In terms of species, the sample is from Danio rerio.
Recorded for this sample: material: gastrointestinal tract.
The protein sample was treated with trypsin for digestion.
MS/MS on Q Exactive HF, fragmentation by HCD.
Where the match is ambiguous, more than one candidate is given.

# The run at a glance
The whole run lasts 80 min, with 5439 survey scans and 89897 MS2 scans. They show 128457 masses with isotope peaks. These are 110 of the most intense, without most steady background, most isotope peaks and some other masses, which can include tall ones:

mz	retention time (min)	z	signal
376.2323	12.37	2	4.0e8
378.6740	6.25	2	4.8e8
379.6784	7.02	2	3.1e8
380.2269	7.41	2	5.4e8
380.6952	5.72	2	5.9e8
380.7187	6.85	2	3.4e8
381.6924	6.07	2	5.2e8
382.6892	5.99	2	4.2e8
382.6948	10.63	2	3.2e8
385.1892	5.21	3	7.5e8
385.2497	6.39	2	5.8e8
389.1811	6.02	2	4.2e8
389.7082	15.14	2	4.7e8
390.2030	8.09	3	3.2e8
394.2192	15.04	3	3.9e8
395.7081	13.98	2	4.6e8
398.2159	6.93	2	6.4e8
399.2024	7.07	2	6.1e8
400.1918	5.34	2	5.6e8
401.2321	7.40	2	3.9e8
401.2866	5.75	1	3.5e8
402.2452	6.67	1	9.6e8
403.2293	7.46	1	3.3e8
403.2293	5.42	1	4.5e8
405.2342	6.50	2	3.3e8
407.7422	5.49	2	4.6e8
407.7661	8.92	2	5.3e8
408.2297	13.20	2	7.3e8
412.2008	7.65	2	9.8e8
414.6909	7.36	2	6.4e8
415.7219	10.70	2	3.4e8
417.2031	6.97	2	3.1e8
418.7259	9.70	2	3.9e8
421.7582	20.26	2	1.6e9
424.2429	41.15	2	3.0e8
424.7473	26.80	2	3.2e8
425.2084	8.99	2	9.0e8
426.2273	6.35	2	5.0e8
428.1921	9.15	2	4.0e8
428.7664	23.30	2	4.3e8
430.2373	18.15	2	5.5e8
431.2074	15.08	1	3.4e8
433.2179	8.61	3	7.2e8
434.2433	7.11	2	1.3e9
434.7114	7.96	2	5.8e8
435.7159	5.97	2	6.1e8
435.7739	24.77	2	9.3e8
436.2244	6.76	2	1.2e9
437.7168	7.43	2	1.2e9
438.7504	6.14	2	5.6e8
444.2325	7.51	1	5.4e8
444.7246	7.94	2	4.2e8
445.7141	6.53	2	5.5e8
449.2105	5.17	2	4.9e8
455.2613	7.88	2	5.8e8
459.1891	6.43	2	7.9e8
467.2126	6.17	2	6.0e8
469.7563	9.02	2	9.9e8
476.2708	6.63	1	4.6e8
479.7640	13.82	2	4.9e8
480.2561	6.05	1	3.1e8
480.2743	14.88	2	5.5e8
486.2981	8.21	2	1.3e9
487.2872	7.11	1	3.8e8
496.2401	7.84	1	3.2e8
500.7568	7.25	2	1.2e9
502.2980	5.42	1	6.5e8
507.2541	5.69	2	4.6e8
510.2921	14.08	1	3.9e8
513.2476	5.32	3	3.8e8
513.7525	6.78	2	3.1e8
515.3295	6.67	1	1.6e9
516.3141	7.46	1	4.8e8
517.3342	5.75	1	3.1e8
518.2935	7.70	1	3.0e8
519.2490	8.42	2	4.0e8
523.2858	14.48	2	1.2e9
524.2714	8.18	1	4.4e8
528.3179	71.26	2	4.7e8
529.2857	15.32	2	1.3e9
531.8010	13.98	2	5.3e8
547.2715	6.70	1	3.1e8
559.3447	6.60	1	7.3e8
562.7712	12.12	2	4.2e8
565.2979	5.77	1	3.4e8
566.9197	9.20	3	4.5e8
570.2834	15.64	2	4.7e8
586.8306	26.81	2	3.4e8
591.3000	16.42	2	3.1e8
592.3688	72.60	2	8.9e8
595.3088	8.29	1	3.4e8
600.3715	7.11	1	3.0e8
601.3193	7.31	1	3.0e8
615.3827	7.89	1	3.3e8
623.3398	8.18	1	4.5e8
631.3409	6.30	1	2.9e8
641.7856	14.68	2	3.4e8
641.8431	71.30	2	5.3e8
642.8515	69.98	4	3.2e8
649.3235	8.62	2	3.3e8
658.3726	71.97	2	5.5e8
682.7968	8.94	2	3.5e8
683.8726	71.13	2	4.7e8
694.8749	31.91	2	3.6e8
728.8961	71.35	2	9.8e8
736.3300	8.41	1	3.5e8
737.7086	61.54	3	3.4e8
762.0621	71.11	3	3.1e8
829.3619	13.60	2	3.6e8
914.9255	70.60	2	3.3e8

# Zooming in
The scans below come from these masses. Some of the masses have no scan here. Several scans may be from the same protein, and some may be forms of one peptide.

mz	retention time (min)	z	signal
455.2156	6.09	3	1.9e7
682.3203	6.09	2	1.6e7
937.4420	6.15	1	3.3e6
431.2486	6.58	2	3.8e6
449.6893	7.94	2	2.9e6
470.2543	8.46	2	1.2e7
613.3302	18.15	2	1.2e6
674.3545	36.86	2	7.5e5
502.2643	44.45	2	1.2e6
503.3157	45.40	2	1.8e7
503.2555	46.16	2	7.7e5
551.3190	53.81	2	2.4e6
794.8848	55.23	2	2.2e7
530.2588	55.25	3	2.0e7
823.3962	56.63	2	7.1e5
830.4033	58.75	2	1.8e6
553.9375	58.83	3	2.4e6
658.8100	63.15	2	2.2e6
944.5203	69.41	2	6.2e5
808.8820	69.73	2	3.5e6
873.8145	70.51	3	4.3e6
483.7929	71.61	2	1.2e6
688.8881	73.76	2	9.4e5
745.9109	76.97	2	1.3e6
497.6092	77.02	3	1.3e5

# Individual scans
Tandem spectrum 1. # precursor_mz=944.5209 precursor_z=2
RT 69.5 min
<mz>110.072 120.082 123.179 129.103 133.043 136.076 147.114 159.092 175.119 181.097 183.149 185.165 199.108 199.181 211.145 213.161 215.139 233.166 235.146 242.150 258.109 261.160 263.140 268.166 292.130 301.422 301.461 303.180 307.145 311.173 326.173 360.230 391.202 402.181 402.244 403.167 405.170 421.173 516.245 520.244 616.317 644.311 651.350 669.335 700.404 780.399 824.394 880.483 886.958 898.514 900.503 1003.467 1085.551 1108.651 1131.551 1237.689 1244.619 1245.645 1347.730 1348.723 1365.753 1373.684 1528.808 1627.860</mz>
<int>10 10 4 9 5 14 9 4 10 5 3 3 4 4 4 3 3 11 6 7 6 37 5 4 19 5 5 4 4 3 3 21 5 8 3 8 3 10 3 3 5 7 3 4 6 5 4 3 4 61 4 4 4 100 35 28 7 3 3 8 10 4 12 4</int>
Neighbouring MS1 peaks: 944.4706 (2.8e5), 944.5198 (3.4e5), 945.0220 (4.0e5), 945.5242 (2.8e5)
Top hit: FLVYQEPIPTGQLVQR
Match confidence: 99%
Also possible: nothing close
Source protein: Proteasome subunit alpha type (psma2b, B3DG31)
Assigned peaks:
175.12,y1
303.18,y2
402.24,y3
700.40,y6
898.51,y8
1108.65,y10
1237.69,y11
1365.75,y12
1528.81,y13
1627.86,y14
261.16,b2
360.23,b3
651.35,b5
780.40,b6
1245.65,b11
1373.68,b12
880.48,y8-H2O
1347.73,y12-H2O
1348.72,y12-NH3
233.17,a2
181.10,int(PT-H2O)
183.15,int(PI-CO)
185.17,int(LV-CO)
199.11,int(PT)
211.15,int(PI)
213.16,int(LV)
235.15,int(VY-CO)
242.15,int(QL)
258.11,int(QE)
263.14,int(VY)
292.13,int(YQ)
421.17,int(YQE)
520.24,int(VYQE)
120.08,imm. F
136.08,imm. Y

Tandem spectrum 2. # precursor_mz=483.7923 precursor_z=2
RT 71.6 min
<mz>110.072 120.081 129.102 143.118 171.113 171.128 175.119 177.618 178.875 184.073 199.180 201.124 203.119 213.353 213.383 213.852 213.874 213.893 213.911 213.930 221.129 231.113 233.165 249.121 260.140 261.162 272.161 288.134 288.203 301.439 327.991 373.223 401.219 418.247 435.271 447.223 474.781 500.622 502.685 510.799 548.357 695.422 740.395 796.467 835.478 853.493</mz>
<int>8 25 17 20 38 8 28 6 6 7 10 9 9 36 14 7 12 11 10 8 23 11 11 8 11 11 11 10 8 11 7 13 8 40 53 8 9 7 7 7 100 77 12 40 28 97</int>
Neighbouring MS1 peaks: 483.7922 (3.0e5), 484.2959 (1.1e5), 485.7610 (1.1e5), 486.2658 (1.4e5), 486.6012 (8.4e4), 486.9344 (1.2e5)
Top hit: LGTFLFLR
Match confidence: 99%
Also possible: nothing close
Source protein: Uncharacterized protein si:ch211-210c8.6 (si:ch211-210c8.6, A0A8M9PFL7)
Assigned peaks:
175.12,y1
288.20,y2
435.27,y3
548.36,y4
695.42,y5
796.47,y6
853.49,y7
171.11,b2
272.16,b3
418.25,y3-NH3
835.48,y7-H2O
401.22,b4-H2O
143.12,a2
221.13,int(TF-CO)
231.11,int(TF-H2O)
233.17,int(FL-CO)
249.12,int(TF)
261.16,int(FL)
120.08,imm. F

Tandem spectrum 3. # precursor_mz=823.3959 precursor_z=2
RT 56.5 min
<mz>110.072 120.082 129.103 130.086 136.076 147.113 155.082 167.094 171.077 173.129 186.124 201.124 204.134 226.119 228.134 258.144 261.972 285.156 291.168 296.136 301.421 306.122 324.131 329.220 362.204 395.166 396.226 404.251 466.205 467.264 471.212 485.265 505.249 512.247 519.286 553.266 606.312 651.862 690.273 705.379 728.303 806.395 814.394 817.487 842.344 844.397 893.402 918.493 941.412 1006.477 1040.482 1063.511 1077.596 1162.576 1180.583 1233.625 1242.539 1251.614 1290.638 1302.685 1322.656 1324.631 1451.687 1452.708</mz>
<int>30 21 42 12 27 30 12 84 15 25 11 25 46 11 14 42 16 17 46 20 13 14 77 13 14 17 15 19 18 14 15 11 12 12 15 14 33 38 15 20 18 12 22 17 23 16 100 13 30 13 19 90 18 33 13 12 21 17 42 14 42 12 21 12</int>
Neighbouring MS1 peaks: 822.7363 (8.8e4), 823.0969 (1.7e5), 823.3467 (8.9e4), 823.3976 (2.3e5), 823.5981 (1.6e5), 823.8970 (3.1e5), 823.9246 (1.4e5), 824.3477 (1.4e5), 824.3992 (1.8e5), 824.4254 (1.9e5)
Top hit: H(cam)EAAFDNVVSDLSGK
Match confidence: 65%
Also possible: HE(cam)AAFDNVVSDLSGK (15%); (cam)-HEAAFDNVVSDLSGK (10%)
The fragments leave the site open.
Source protein: Receptor expression-enhancing protein (zgc:101744, B0S784)
Assigned peaks, assuming the first:
147.11,y1
204.13,y2
291.17,y3
404.25,y4
519.29,y5
606.31,y6
705.38,y7
918.49,y9
1180.58,y11
1251.61,y12
1322.66,y13
1451.69,y14
324.13,b2
395.17,b3
466.21,b4
728.30,b6
842.34,b7
941.41,b8
471.21,b8²⁺
1040.48,b9
1242.54,b11
129.10,y1-H2O
130.09,y1-NH3
186.12,y2-H2O
1162.58,y11-H2O
1233.63,y12-H2O
306.12,b2-H2O
167.09,a1
296.14,a2
814.39,precursor-H2O²⁺
173.13,int(LS-CO)
201.12,int(LS)
258.14,int(LSG)
110.07,imm. H
120.08,imm. F

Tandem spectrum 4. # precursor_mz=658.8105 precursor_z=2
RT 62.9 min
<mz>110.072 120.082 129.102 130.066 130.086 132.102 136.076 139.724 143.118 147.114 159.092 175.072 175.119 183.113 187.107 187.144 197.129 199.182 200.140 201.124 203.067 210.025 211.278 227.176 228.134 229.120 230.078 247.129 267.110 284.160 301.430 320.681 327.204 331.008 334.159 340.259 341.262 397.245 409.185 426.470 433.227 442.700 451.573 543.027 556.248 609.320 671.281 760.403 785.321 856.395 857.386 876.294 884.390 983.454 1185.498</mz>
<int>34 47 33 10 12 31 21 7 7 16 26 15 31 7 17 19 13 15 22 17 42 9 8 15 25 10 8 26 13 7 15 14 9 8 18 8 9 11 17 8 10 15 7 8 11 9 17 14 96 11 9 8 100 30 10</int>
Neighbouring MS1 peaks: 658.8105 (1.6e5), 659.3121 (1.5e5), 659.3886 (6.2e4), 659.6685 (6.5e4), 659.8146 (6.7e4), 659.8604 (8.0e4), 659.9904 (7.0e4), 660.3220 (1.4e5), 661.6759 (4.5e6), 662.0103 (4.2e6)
Top hit: HEAAFDNVVSDL
Match confidence: 99%
Also possible: nothing close
Source protein: Receptor expression-enhancing protein (zgc:101744, B0S784)
Assigned peaks:
132.10,y1
247.13,y2
334.16,y3
433.23,y4
267.11,b2
409.19,b4
556.25,b5
671.28,b6
785.32,b7
884.39,b8
442.70,b8²⁺
983.45,b9
1185.50,b11
229.12,y2-H2O
856.40,a8
175.07,int(SD-CO)
187.11,int(VS)
203.07,int(SD)
230.08,int(DN)
110.07,imm. H
120.08,imm. F

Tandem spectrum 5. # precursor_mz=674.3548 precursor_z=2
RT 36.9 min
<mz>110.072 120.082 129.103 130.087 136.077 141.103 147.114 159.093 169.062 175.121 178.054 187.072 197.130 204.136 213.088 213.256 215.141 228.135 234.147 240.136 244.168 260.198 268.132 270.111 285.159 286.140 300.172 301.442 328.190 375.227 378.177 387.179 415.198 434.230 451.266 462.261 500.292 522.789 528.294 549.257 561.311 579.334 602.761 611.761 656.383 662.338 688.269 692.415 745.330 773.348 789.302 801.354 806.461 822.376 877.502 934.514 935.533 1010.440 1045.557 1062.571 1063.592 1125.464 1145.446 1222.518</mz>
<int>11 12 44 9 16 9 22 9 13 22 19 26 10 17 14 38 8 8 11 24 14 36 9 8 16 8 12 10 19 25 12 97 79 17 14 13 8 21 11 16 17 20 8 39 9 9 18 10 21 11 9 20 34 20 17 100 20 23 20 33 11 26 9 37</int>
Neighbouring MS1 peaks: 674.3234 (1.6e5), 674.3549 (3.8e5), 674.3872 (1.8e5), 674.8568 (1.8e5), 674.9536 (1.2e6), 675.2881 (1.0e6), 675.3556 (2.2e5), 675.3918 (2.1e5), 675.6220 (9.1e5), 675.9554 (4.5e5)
Top hit: EGVQGANLQYLR
Match confidence: 99%
Also possible: nothing close
Source protein: Poly [ADP-ribose] polymerase (parp142.2, A0A8M2BDY0)
Assigned peaks:
175.12,y1
451.27,y3
579.33,y4
692.42,y5
806.46,y6
877.50,y7
934.51,y8
1062.57,y9
187.07,b2
286.14,b3
1045.56,y9-NH3
169.06,b2-H2O
268.13,b3-H2O
285.16,int(GVQ)
136.08,imm. Y

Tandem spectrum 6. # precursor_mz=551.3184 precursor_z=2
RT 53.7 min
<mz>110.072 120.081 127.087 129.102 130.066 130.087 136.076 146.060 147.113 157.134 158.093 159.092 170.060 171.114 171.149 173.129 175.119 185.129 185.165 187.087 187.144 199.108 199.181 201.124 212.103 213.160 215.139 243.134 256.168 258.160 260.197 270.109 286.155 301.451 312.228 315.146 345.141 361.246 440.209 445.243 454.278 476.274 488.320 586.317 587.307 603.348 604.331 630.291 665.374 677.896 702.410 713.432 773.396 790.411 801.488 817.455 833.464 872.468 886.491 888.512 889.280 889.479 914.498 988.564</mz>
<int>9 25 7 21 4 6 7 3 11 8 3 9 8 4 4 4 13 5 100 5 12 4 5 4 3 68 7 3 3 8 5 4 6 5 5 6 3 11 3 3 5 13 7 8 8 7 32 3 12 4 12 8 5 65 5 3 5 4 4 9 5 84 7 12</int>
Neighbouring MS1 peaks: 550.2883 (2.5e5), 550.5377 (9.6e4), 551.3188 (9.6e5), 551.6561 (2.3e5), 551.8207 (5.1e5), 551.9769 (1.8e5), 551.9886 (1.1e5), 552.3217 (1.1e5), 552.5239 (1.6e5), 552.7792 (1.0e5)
Top hit: LVVWQDTLK
Match confidence: 99%
Also possible: nothing close
Source protein: Transmembrane channel-like protein (tmc5, E7FDU7)
Assigned peaks:
147.11,y1
260.20,y2
361.25,y3
476.27,y4
604.33,y5
790.41,y6
889.48,y7
445.24,y7²⁺
213.16,b2
312.23,b3
129.10,y1-H2O
130.09,y1-NH3
586.32,y5-H2O
587.31,y5-NH3
185.17,a2
187.14,int(TL-CO)
215.14,int(TL)
258.16,int(VW-CO)
286.16,int(VW)
315.15,int(WQ)
345.14,int(QDT)
159.09,imm. W

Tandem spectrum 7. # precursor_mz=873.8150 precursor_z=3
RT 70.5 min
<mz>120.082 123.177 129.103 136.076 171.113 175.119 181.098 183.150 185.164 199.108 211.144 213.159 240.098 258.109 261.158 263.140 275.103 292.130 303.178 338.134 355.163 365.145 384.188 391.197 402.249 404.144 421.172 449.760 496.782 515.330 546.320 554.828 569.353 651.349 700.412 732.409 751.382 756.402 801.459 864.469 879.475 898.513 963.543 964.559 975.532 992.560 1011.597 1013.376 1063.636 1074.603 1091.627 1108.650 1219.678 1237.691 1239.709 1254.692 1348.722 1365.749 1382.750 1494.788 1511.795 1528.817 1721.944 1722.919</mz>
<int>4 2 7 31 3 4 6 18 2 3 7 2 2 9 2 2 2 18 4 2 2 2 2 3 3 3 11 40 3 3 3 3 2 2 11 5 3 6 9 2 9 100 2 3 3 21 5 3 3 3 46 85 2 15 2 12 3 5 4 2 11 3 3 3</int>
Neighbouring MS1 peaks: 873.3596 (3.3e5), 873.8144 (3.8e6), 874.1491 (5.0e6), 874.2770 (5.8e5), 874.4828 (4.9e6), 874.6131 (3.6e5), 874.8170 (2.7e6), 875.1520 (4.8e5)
Compared with scan 1, the neutral mass is about 731.40 Da heavier. The peaks in common include that scan's y2, y3, y6, y8, y10, y11, y12 and y13. Moved by the same mass: that scan's b2 to 992.56 (b8 here), b3 to 1091.63 (b9 here), b5 to 1382.75 (b11 here), b6 to 1511.80 (b12 here).
Top hit: KLAQQYFLVYQEPIPTGQLVQR
Match confidence: 99%
Also possible: nothing close
Source protein: Proteasome subunit alpha type (psma2b, B3DG31)
Assigned peaks:
175.12,y1
303.18,y2
402.25,y3
515.33,y4
700.41,y6
801.46,y7
898.51,y8
449.76,y8²⁺
1011.60,y9
1108.65,y10
554.83,y10²⁺
1237.69,y11
1365.75,y12
1528.82,y13
732.41,b6
879.48,b7
992.56,b8
496.78,b8²⁺
1091.63,b9
546.32,b9²⁺
1254.69,b10
1382.75,b11
1511.80,b12
756.40,b12²⁺
1721.94,b14
1219.68,y11-H2O
1348.72,y12-NH3
975.53,b8-NH3
1074.60,b9-NH3
964.56,a8
1063.64,a9
171.11,int(PT-CO)
181.10,int(PT-H2O)
183.15,int(PI-CO)
185.16,int(LV-CO)
199.11,int(PT)
211.14,int(PI)
213.16,int(LV)
240.10,int(QE-H2O)
258.11,int(QE)
261.16,int(FL)
263.14,int(VY)
292.13,int(QY)
355.16,int(QEP)
384.19,int(PTGQ)
391.20,int(VYQ)
421.17,int(YQE)
120.08,imm. F
136.08,imm. Y

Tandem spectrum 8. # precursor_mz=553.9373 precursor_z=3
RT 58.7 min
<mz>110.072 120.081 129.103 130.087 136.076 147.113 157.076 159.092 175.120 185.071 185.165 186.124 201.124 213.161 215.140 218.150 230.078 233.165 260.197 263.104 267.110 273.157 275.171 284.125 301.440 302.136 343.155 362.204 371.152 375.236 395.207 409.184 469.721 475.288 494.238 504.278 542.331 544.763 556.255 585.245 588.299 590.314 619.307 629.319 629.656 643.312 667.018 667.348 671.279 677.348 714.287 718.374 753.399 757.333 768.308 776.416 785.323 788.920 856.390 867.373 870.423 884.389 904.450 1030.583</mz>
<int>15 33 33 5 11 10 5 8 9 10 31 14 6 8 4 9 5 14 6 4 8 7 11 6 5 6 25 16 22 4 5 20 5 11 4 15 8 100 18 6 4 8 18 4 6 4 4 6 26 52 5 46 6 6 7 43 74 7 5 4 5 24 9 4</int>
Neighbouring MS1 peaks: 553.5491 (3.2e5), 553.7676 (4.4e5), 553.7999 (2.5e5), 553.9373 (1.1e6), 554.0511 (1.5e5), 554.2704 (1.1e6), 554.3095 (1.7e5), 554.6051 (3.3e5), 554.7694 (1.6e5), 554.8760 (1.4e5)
Against scan 4, this peptide measures about 343.18 Da heavier. Recurring here: that scan's b2, b4, b5, b6, b7 and b8. Shifted by that mass: that scan's y1 to 475.29 (y5 here), y2 to 590.31 (y6 here), y3 to 677.35 (y7 here), y4 to 776.42 (y8 here).
Top hit: HEAAFDNVVSDLSGKA
Match confidence: 99%
Also possible: nothing close
Source protein: Receptor expression-enhancing protein (zgc:101744, B0S784)
Assigned peaks:
218.15,y2
275.17,y3
362.20,y4
475.29,y5
590.31,y6
677.35,y7
776.42,y8
267.11,b2
409.18,b4
556.26,b5
671.28,b6
785.32,b7
884.39,b8
201.12,y2-NH3
757.33,a7
186.12,int(GK)
230.08,int(DN)
263.10,int(FD)
273.16,int(SGK)
284.13,int(VSD-H2O)
302.14,int(VSD)
110.07,imm. H
120.08,imm. F

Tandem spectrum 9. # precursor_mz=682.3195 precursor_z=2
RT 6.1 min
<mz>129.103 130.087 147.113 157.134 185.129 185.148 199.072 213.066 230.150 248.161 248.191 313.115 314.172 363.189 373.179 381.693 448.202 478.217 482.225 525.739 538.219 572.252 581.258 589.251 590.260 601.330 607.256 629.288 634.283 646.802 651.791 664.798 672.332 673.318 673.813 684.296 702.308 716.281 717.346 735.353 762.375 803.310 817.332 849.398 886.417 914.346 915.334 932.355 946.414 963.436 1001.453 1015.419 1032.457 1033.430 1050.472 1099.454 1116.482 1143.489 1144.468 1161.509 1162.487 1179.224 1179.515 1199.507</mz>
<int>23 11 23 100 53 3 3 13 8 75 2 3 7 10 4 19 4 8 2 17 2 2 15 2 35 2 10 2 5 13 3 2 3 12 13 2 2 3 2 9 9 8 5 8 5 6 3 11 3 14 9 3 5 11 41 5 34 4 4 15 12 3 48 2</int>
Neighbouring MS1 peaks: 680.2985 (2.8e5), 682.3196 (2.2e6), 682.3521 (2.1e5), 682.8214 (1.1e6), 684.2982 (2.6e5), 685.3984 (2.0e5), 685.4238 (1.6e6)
Top hit: AIESNNKEDDTK
Match confidence: 99%
Also possible: nothing close
Source protein: Receptor expression-enhancing protein (zgc:101744, B0S784)
Assigned peaks:
147.11,y1
248.16,y2
363.19,y3
478.22,y4
607.26,y5
735.35,y6
849.40,y7
963.44,y8
482.23,y8²⁺
1050.47,y9
525.74,y9²⁺
1179.52,y10
590.26,y10²⁺
646.80,y11²⁺
185.13,b2
314.17,b3
629.29,b6
1001.45,b9
1116.48,b10
129.10,y1-H2O
130.09,y1-NH3
230.15,y2-H2O
589.25,y5-H2O
717.35,y6-H2O
946.41,y8-NH3
1032.46,y9-H2O
1161.51,y10-H2O
1162.49,y10-NH3
581.26,y10-H2O²⁺
1099.45,b10-NH3
157.13,a2
673.32,precursor-H2O²⁺
673.81,precursor-NH3²⁺

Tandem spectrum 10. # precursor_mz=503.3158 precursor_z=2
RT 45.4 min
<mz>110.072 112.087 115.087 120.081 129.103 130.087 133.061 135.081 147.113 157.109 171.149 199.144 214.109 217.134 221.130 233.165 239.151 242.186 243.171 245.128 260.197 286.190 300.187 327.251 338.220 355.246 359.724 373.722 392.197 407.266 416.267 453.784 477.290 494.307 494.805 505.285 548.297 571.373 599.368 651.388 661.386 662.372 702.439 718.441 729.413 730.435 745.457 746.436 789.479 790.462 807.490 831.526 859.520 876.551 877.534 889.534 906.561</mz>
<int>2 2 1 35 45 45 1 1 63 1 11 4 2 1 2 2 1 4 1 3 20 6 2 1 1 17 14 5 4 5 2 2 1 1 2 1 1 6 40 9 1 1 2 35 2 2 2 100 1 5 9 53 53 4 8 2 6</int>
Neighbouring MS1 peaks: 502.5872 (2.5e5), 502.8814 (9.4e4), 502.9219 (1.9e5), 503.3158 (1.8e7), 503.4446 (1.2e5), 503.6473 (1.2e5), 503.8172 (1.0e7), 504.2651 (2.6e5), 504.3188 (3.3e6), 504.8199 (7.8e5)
Top hit: VVRPFFLK
Match confidence: 99%
Also possible: nothing close
Source protein: Receptor expression-enhancing protein (zgc:101744, B0S784)
Assigned peaks:
147.11,y1
260.20,y2
407.27,y3
651.39,y5
807.49,y6
906.56,y7
453.78,y7²⁺
199.14,b2
355.25,b3
599.37,b5
300.19,b5²⁺
746.44,b6
373.72,b6²⁺
859.52,b7
129.10,y1-H2O
130.09,y1-NH3
242.19,y2-H2O
243.17,y2-NH3
790.46,y6-NH3
889.53,y7-NH3
338.22,b3-NH3
729.41,b6-NH3
171.15,a2
327.25,a3
571.37,a5
718.44,a6
831.53,a7
494.31,precursor-H2O²⁺
494.81,precursor-NH3²⁺
217.13,int(PF-CO)
245.13,int(PF)
392.20,int(PFF)
505.29,int(PFFL)
548.30,int(RPFF)
112.09,imm. R-NH3
120.08,imm. F

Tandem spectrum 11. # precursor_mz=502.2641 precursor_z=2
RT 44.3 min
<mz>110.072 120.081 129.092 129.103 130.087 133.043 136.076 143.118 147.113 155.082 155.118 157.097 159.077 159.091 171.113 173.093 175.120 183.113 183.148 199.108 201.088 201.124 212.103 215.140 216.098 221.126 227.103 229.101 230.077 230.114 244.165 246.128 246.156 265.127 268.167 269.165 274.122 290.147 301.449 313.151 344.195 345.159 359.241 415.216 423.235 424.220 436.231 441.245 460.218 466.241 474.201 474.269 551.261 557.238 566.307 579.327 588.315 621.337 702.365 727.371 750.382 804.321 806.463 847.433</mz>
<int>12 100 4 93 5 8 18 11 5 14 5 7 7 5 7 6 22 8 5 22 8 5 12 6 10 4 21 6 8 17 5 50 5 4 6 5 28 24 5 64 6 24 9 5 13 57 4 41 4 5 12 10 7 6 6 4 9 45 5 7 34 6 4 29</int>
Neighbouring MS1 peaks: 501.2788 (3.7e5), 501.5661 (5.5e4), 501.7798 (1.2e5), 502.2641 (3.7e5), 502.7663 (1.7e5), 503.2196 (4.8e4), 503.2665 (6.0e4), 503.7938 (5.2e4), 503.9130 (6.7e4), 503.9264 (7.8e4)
Top hit: GVPEFDIAR
Match confidence: 99%
Also possible: nothing close
Source protein: Transmembrane channel-like protein (tmc5, E7FDU7)
Assigned peaks:
175.12,y1
246.16,y2
359.24,y3
474.27,y4
621.34,y5
750.38,y6
847.43,y7
424.22,y7²⁺
157.10,b2
415.22,y7-H2O²⁺
129.10,a2
199.11,int(PE-CO)
227.10,int(PE)
120.08,imm. F

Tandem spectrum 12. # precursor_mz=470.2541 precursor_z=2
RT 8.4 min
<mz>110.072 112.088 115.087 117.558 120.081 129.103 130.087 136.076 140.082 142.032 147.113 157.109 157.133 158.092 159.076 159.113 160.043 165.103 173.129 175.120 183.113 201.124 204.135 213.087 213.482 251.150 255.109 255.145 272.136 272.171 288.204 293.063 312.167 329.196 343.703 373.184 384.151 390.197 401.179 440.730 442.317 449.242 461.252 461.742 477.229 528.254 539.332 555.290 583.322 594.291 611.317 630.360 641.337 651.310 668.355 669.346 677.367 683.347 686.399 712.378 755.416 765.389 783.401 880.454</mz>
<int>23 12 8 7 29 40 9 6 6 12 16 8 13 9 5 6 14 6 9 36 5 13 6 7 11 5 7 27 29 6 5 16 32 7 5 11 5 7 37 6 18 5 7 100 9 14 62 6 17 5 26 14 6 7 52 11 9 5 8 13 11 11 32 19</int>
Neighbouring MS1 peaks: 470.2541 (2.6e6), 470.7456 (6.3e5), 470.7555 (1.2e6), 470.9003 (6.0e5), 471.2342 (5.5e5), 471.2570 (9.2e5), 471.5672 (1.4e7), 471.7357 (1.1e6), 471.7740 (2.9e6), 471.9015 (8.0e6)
Top hit: RDEPLGPR
Match confidence: 99%
Also possible: nothing close
Source protein: Uncharacterized protein si:ch211-210c8.6 (si:ch211-210c8.6, A0A8M9PFL7)
Assigned peaks:
175.12,y1
272.17,y2
329.20,y3
539.33,y5
783.40,y7
272.14,b2
401.18,b3
611.32,b5
765.39,b7
157.11,y1-H2O
158.09,y1-NH3
255.15,y2-NH3
312.17,y3-NH3
255.11,b2-NH3
384.15,b3-NH3
594.29,b5-NH3
651.31,b6-NH3
373.18,a3
583.32,a5
461.25,precursor-H2O²⁺
461.74,precursor-NH3²⁺
112.09,imm. R-NH3

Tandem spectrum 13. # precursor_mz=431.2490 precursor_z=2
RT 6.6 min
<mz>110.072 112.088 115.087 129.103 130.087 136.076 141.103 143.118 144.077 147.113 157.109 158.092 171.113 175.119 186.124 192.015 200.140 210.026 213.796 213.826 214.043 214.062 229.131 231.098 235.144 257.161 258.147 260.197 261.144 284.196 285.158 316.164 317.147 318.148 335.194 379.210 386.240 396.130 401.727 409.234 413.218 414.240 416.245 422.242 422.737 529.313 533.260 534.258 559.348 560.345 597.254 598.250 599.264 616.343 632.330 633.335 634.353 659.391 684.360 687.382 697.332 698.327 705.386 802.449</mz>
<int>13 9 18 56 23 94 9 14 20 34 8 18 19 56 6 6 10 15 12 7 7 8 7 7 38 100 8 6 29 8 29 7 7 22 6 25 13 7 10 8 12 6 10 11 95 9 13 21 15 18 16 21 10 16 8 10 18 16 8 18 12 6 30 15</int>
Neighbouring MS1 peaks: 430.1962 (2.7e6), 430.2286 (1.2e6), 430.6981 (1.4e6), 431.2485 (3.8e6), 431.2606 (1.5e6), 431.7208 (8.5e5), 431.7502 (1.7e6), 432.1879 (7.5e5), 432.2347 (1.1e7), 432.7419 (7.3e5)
Top hit: RASLTSAR
Match confidence: 98%
Also possible: nothing close
Source protein: Transmembrane channel-like protein (tmc5, E7FDU7)
Assigned peaks:
175.12,y1
634.35,y6
705.39,y7
529.31,b5
616.34,b6
687.38,b7
157.11,y1-H2O
158.09,y1-NH3
229.13,y2-NH3
316.16,y3-NH3
422.24,precursor-H2O²⁺
422.74,precursor-NH3²⁺
112.09,imm. R-NH3

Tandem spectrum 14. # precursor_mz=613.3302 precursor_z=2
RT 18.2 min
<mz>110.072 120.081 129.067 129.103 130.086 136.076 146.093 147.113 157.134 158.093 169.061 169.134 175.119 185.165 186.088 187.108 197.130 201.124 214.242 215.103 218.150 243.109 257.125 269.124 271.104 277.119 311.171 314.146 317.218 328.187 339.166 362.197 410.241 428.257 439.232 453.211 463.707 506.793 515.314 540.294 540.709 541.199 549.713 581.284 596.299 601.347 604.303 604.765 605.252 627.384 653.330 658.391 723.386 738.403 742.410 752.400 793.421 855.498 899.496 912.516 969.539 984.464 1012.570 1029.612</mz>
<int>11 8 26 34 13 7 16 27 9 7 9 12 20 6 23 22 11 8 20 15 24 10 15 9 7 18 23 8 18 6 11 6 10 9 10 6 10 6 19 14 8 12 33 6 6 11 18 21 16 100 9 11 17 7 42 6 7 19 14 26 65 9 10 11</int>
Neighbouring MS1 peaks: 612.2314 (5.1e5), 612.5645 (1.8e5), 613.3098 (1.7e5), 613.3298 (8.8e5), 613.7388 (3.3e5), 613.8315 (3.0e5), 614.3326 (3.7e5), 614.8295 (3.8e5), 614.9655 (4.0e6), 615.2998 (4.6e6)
Top hit: AGQGGLDPNVVAK
Match confidence: 99%
Also possible: nothing close
Source protein: Poly [ADP-ribose] polymerase (parp142.2, A0A8M2BDY0)
Assigned peaks:
147.11,y1
218.15,y2
317.22,y3
627.38,y6
742.41,y7
855.50,y8
912.52,y9
969.54,y10
129.07,b2
257.13,b3
314.15,b4
129.10,y1-H2O
130.09,y1-NH3
201.12,y2-NH3
540.29,y11-H2O²⁺
158.09,int(GQ-CO)
186.09,int(GQ)
243.11,int(GQG)
311.17,int(PNV)
410.24,int(PNVV)

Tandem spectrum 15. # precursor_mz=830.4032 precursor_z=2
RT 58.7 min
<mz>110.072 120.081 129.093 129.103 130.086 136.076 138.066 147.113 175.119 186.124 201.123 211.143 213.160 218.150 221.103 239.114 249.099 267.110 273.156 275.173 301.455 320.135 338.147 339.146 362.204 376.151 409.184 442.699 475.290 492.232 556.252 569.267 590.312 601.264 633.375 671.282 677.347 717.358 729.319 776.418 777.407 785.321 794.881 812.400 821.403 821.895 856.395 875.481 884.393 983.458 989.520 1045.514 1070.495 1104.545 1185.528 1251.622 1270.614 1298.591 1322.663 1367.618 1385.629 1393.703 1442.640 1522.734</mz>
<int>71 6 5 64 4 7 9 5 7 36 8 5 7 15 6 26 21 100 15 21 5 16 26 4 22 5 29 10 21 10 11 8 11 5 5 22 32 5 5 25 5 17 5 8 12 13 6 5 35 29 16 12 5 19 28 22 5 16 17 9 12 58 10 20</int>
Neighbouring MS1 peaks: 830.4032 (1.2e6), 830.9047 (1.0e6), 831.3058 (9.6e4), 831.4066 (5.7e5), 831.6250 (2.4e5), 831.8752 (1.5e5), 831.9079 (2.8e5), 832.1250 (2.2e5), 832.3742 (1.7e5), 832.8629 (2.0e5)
The same neutral mass as scan 8, in a different charge state and at about the same time. Shared peaks include that scan's b8, y2, y3, y4, y5, y6, y7 and y8.
Top hit: HEAAFDNVVSDLSGKA
Match confidence: 99%
Also possible: nothing close
Source protein: Receptor expression-enhancing protein (zgc:101744, B0S784)
Assigned peaks:
218.15,y2
275.17,y3
362.20,y4
475.29,y5
590.31,y6
677.35,y7
776.42,y8
875.48,y9
989.52,y10
1104.55,y11
1251.62,y12
1322.66,y13
1393.70,y14
1522.73,y15
267.11,b2
338.15,b3
409.18,b4
556.25,b5
671.28,b6
785.32,b7
884.39,b8
442.70,b8²⁺
983.46,b9
492.23,b9²⁺
1070.50,b10
1185.53,b11
1298.59,b12
1385.63,b13
1442.64,b14
201.12,y2-NH3
249.10,b2-H2O
320.14,b3-H2O
1367.62,b13-H2O
239.11,a2
856.40,a8
1270.61,a12
821.40,precursor-H2O²⁺
821.90,precursor-NH3²⁺
186.12,int(GK)
273.16,int(SGK)
110.07,imm. H
120.08,imm. F

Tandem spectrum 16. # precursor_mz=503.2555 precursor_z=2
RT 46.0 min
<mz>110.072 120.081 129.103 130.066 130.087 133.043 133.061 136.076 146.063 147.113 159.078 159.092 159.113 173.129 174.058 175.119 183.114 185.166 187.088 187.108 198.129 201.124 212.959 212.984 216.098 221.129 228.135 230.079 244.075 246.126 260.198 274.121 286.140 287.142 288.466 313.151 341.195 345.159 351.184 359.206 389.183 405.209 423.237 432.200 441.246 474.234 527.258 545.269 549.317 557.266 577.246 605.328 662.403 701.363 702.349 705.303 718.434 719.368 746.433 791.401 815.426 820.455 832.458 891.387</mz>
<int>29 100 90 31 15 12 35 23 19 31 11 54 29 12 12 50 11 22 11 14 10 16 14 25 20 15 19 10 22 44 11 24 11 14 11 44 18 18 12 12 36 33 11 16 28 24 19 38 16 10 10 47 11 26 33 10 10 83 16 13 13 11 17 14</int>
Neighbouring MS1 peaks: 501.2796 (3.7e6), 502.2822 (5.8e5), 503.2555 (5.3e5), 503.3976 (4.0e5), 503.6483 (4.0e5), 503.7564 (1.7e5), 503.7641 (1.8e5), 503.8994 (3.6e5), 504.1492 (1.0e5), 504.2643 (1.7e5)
Top hit: (ac)-MLNTVTER
Match confidence: 99%
Also possible: nothing close
Source protein: Receptor expression-enhancing protein (zgc:101744, B0S784)
Assigned peaks:
175.12,y1
405.21,y3
605.33,y5
719.37,y6
832.46,y7
174.06,b1
287.14,b2
702.35,b6
701.36,y6-H2O
351.18,y6-H2O²⁺
815.43,y7-NH3
146.06,a1

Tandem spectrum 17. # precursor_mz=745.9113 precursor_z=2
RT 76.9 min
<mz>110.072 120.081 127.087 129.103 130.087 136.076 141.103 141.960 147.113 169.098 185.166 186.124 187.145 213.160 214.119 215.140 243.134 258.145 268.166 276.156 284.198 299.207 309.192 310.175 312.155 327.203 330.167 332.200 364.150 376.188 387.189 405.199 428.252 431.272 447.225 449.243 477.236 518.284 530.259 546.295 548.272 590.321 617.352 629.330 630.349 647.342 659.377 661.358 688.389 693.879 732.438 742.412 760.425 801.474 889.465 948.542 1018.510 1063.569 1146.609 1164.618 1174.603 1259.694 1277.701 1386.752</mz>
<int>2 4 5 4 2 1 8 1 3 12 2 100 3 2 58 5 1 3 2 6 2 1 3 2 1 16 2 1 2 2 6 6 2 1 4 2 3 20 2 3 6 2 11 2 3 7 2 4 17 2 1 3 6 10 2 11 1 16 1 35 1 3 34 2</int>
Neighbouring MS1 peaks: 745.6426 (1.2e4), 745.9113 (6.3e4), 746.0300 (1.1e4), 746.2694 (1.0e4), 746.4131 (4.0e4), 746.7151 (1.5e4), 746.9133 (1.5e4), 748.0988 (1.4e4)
Top hit: NVLTDFLAVLEEK
Match confidence: 99%
Also possible: nothing close
Source protein: Receptor expression-enhancing protein (zgc:101744, B0S784)
Assigned peaks:
147.11,y1
276.16,y2
405.20,y3
518.28,y4
617.35,y5
688.39,y6
801.47,y7
948.54,y8
1063.57,y9
1164.62,y10
1277.70,y11
214.12,b2
327.20,b3
428.25,b4
129.10,y1-H2O
130.09,y1-NH3
258.15,y2-H2O
387.19,y3-H2O
1146.61,y10-H2O
1259.69,y11-H2O
630.35,y11-H2O²⁺
309.19,b3-H2O
310.18,b3-NH3
186.12,a2
299.21,a3
185.17,int(VL-CO)
187.15,int(LT-CO)
213.16,int(VL)
215.14,int(LT)
243.13,int(LE)
284.20,int(LAV)
312.16,int(LTD-H2O)
330.17,int(LTD)
332.20,int(FLA)
364.15,int(TDF)
376.19,int(DFL)
447.23,int(DFLA)
477.24,int(LTDF)
120.08,imm. F

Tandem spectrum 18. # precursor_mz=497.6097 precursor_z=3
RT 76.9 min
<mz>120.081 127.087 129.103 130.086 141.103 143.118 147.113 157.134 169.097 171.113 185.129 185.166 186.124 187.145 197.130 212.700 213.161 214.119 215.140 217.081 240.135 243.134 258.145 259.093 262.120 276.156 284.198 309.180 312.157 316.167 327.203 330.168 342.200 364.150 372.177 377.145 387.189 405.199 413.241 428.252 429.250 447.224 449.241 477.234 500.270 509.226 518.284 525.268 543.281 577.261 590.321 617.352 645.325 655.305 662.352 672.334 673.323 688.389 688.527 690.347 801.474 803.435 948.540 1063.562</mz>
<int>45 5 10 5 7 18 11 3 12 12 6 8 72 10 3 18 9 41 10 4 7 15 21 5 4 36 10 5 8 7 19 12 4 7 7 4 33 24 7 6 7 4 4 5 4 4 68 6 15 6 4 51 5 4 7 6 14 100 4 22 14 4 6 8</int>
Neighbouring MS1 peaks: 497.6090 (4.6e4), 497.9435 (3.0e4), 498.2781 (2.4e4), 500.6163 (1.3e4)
The same neutral mass as scan 17, at another charge and at about the same time. Recurring here: that scan's y2, y3, y4, y5, y6, y7, y8 and y9.
Top hit: NVLTDFLAVLEEK
Match confidence: 99%
Also possible: nothing close
Source protein: Receptor expression-enhancing protein (zgc:101744, B0S784)
Assigned peaks:
147.11,y1
276.16,y2
405.20,y3
518.28,y4
617.35,y5
309.18,y5²⁺
688.39,y6
801.47,y7
948.54,y8
1063.56,y9
214.12,b2
327.20,b3
428.25,b4
543.28,b5
690.35,b6
803.44,b7
129.10,y1-H2O
130.09,y1-NH3
258.15,y2-H2O
387.19,y3-H2O
500.27,y4-H2O
525.27,b5-H2O
672.33,b6-H2O
673.32,b6-NH3
186.12,a2
662.35,a6
143.12,int(AV-CO)
157.13,int(LA-CO)
171.11,int(AV)
185.13,int(LA)
185.17,int(VL-CO)
187.15,int(LT-CO)
197.13,int(LT-H2O)
213.16,int(VL)
215.14,int(LT)
217.08,int(TD)
243.13,int(LE)
259.09,int(EE)
284.20,int(LAV)
312.16,int(LTD-H2O)
330.17,int(LTD)
342.20,int(VLE)
364.15,int(TDF)
372.18,int(LEE)
413.24,int(AVLE)
447.22,int(DFLA)
477.23,int(LTDF)
120.08,imm. F

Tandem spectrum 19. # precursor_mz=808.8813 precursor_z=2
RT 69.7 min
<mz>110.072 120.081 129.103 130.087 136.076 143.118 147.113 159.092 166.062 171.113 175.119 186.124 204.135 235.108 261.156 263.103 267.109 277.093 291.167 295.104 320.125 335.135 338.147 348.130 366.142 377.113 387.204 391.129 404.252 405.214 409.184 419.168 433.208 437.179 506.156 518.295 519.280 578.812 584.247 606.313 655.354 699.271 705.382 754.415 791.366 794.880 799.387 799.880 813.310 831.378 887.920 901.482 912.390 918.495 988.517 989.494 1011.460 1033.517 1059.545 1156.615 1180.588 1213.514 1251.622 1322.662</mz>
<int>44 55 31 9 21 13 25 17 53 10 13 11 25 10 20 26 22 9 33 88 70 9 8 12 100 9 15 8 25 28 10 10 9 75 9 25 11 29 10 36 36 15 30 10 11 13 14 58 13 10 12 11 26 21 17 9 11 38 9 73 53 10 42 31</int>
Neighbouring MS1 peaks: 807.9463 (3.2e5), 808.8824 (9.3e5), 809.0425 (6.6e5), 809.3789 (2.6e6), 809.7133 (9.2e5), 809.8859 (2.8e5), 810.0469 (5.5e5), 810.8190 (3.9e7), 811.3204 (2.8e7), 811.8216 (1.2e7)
Top hit: (fo)-HEAAFDNVVSDLSGK
Match confidence: 90%
Also possible: nothing close
Source protein: Receptor expression-enhancing protein (zgc:101744, B0S784)
Assigned peaks:
147.11,y1
204.14,y2
291.17,y3
404.25,y4
519.28,y5
606.31,y6
705.38,y7
918.50,y9
1033.52,y10
1180.59,y11
1251.62,y12
1322.66,y13
166.06,b1
295.10,b2
366.14,b3
437.18,b4
584.25,b5
699.27,b6
813.31,b7
912.39,b8
1011.46,b9
1213.51,b11
129.10,y1-H2O
130.09,y1-NH3
186.12,y2-H2O
277.09,b2-H2O
348.13,b3-H2O
419.17,b4-H2O
267.11,a2
338.15,a3
409.18,a4
799.88,precursor-H2O²⁺
235.11,int(FD-CO)
263.10,int(FD)
110.07,imm. H
120.08,imm. F

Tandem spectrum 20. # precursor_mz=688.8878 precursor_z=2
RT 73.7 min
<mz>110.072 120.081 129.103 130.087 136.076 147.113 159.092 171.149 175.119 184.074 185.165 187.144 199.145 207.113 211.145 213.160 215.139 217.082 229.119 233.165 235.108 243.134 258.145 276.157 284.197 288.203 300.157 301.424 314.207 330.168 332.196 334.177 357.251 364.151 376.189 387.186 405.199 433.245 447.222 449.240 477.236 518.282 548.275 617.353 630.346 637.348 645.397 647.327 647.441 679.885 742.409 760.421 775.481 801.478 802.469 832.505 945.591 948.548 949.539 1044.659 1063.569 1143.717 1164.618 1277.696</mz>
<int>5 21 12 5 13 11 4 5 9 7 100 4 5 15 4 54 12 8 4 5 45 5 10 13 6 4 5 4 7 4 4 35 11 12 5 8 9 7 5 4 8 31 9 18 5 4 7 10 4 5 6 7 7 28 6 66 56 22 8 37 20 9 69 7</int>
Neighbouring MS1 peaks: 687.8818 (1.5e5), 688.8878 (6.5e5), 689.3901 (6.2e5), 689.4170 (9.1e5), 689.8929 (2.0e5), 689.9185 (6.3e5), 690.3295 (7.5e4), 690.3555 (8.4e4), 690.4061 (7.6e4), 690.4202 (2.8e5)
Compared with scan 18, the neutral mass is about 114.05 Da lighter. Recurring here: scan 18's y1, y2, y3, y4, y5, y7, y8 and y9. Shifted by that mass: scan 18's b3 to 213.16 (b2 here), b4 to 314.21 (b3 here).
Top hit: VLTDFLAVLEEK
Match confidence: 99%
Also possible: nothing close
Source protein: Receptor expression-enhancing protein (zgc:101744, B0S784)
Assigned peaks:
147.11,y1
276.16,y2
405.20,y3
518.28,y4
617.35,y5
801.48,y7
948.55,y8
1063.57,y9
1164.62,y10
1277.70,y11
213.16,b2
314.21,b3
760.42,b7
129.10,y1-H2O
130.09,y1-NH3
258.15,y2-H2O
387.19,y3-H2O
630.35,y11-H2O²⁺
742.41,b7-H2O
185.17,a2
679.89,precursor-H2O²⁺
187.14,int(LT-CO)
215.14,int(LT)
217.08,int(TD)
243.13,int(LE)
284.20,int(LAV)
330.17,int(LTD)
332.20,int(FLA)
364.15,int(TDF)
376.19,int(DFL)
447.22,int(DFLA)
477.24,int(LTDF)
120.08,imm. F

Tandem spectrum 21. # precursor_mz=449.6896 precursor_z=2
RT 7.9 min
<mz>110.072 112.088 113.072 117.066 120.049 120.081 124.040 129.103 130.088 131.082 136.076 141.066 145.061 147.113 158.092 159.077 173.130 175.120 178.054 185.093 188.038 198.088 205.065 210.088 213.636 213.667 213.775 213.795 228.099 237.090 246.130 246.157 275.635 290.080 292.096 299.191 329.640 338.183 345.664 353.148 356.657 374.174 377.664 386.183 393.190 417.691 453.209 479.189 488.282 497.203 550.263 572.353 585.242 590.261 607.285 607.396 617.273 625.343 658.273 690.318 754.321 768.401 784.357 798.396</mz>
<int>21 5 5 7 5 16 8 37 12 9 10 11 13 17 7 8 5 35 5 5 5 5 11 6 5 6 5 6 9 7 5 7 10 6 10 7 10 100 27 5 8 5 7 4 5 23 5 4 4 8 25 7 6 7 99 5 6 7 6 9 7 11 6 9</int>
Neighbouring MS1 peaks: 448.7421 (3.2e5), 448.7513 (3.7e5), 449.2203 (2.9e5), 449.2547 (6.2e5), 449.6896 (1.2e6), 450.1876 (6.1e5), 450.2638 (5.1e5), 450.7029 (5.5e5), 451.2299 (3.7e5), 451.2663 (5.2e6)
Top hit: SGM(ox)GPDYR
Match confidence: 99%
Also possible: nothing close
Source protein: Proteasome subunit alpha type (psma2b, B3DG31)
Assigned peaks:
175.12,y1
338.18,y2
453.21,y3
550.26,y4
275.64,y4²⁺
607.29,y5
754.32,y6
377.66,y6²⁺
145.06,b2
292.10,b3
158.09,y1-NH3
590.26,y5-NH3
690.32,y6-CH4SO
345.66,y6-CH4SO²⁺
228.10,b3-CH4SO
497.20,b6-CH4SO
117.07,a2
417.69,precursor-CH4SO²⁺
205.07,int(GM(ox))
112.09,imm. R-NH3
136.08,imm. Y

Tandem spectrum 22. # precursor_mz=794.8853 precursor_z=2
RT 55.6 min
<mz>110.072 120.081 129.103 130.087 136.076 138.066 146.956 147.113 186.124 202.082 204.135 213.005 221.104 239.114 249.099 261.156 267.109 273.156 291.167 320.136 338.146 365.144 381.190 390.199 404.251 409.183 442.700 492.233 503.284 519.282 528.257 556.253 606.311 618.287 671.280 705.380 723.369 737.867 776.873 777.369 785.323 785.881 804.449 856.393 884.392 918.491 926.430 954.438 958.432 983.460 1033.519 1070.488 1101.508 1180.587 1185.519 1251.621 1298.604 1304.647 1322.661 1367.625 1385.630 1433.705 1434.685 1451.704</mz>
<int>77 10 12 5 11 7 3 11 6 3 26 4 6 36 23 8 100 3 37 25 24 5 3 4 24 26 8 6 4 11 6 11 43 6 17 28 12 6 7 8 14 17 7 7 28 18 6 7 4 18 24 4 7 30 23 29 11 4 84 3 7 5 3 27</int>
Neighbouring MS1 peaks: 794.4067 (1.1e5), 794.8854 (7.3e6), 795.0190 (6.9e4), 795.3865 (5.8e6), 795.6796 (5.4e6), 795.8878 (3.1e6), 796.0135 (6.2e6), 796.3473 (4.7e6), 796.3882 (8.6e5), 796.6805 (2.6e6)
Relative to scan 19, the neutral mass is about 27.99 Da lighter. Recurring here: that scan's y5, y6, y7, y9, y10, y11, y12 and y13. Shifted by that mass: that scan's b2 to 267.11, b3 to 338.15, b4 to 409.18, b5 to 556.25, b6 to 671.28.
Top hit: HEAAFDNVVSDLSGK
Match confidence: 99%
Also possible: nothing close
Source protein: Receptor expression-enhancing protein (zgc:101744, B0S784)
Assigned peaks:
147.11,y1
204.14,y2
291.17,y3
404.25,y4
519.28,y5
606.31,y6
705.38,y7
804.45,y8
918.49,y9
1033.52,y10
1180.59,y11
1251.62,y12
1322.66,y13
1451.70,y14
267.11,b2
338.15,b3
409.18,b4
556.25,b5
671.28,b6
785.32,b7
884.39,b8
442.70,b8²⁺
983.46,b9
492.23,b9²⁺
1070.49,b10
1185.52,b11
1298.60,b12
1385.63,b13
129.10,y1-H2O
130.09,y1-NH3
186.12,y2-H2O
273.16,y3-H2O
1304.65,y13-H2O
1433.71,y14-H2O
1434.69,y14-NH3
249.10,b2-H2O
320.14,b3-H2O
1367.63,b13-H2O
239.11,a2
381.19,a4
528.26,a5
856.39,a8
785.88,precursor-H2O²⁺
110.07,imm. H
120.08,imm. F

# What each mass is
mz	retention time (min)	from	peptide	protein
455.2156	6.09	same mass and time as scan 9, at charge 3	AIESNNKEDDTK	Receptor expression-enhancing protein (B0S784)
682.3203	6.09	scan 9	AIESNNKEDDTK	Receptor expression-enhancing protein (B0S784)
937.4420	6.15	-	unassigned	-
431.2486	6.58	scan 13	RASLTSAR	tmc5
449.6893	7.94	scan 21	SGM(ox)GPDYR	psma2b
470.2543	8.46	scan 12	RDEPLGPR	si:ch211-210c8.6
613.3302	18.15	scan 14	AGQGGLDPNVVAK	parp142.2
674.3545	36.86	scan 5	EGVQGANLQYLR	parp142.2
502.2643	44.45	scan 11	GVPEFDIAR	tmc5
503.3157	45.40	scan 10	VVRPFFLK	Receptor expression-enhancing protein (B0S784)
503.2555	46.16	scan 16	(ac)-MLNTVTER	Receptor expression-enhancing protein (B0S784)
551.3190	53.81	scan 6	LVVWQDTLK	tmc5
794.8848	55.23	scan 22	HEAAFDNVVSDLSGK	Receptor expression-enhancing protein (B0S784)
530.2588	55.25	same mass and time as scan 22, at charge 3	HEAAFDNVVSDLSGK	Receptor expression-enhancing protein (B0S784)
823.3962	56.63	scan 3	H(cam)EAAFDNVVSDLSGK (site uncertain)	Receptor expression-enhancing protein (B0S784)
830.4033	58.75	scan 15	HEAAFDNVVSDLSGKA	Receptor expression-enhancing protein (B0S784)
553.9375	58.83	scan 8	HEAAFDNVVSDLSGKA	Receptor expression-enhancing protein (B0S784)
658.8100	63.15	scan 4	HEAAFDNVVSDL	Receptor expression-enhancing protein (B0S784)
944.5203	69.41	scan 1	FLVYQEPIPTGQLVQR	psma2b
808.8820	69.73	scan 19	(fo)-HEAAFDNVVSDLSGK	Receptor expression-enhancing protein (B0S784)
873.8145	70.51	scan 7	KLAQQYFLVYQEPIPTGQLVQR	psma2b
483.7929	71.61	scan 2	LGTFLFLR	si:ch211-210c8.6
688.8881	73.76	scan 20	VLTDFLAVLEEK	Receptor expression-enhancing protein (B0S784)
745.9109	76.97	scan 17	NVLTDFLAVLEEK	Receptor expression-enhancing protein (B0S784)
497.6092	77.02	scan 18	NVLTDFLAVLEEK	Receptor expression-enhancing protein (B0S784)

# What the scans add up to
- Scans 1, 7 and 21: 3 peptides of Proteasome subunit alpha type (psma2b, B3DG31). These scans cover residues 77-84 and 92-113 of its 234 residues.
- Scans 2 and 12: 2 peptides of Uncharacterized protein si:ch211-210c8.6 (si:ch211-210c8.6, A0A8M9PFL7). These scans cover residues 74-81 and 127-134 of its 261 residues.
- Scans 3, 4, 8, 9, 10, 15, 16, 17, 18, 19, 20 and 22: 8 peptides of Receptor expression-enhancing protein (zgc:101744, B0S784). These scans cover residues 1-8, 17-29, 74-85 and 140-163 of its 184 residues.
- Scans 5 and 14: 2 peptides of Poly [ADP-ribose] polymerase (parp142.2, A0A8M2BDY0). These scans cover residues 899-911 and 919-930 of its 1377 residues.
- Scans 6, 11 and 13: 3 peptides of Transmembrane channel-like protein (tmc5, E7FDU7). These scans cover residues 94-101, 104-112 and 447-455 of its 685 residues.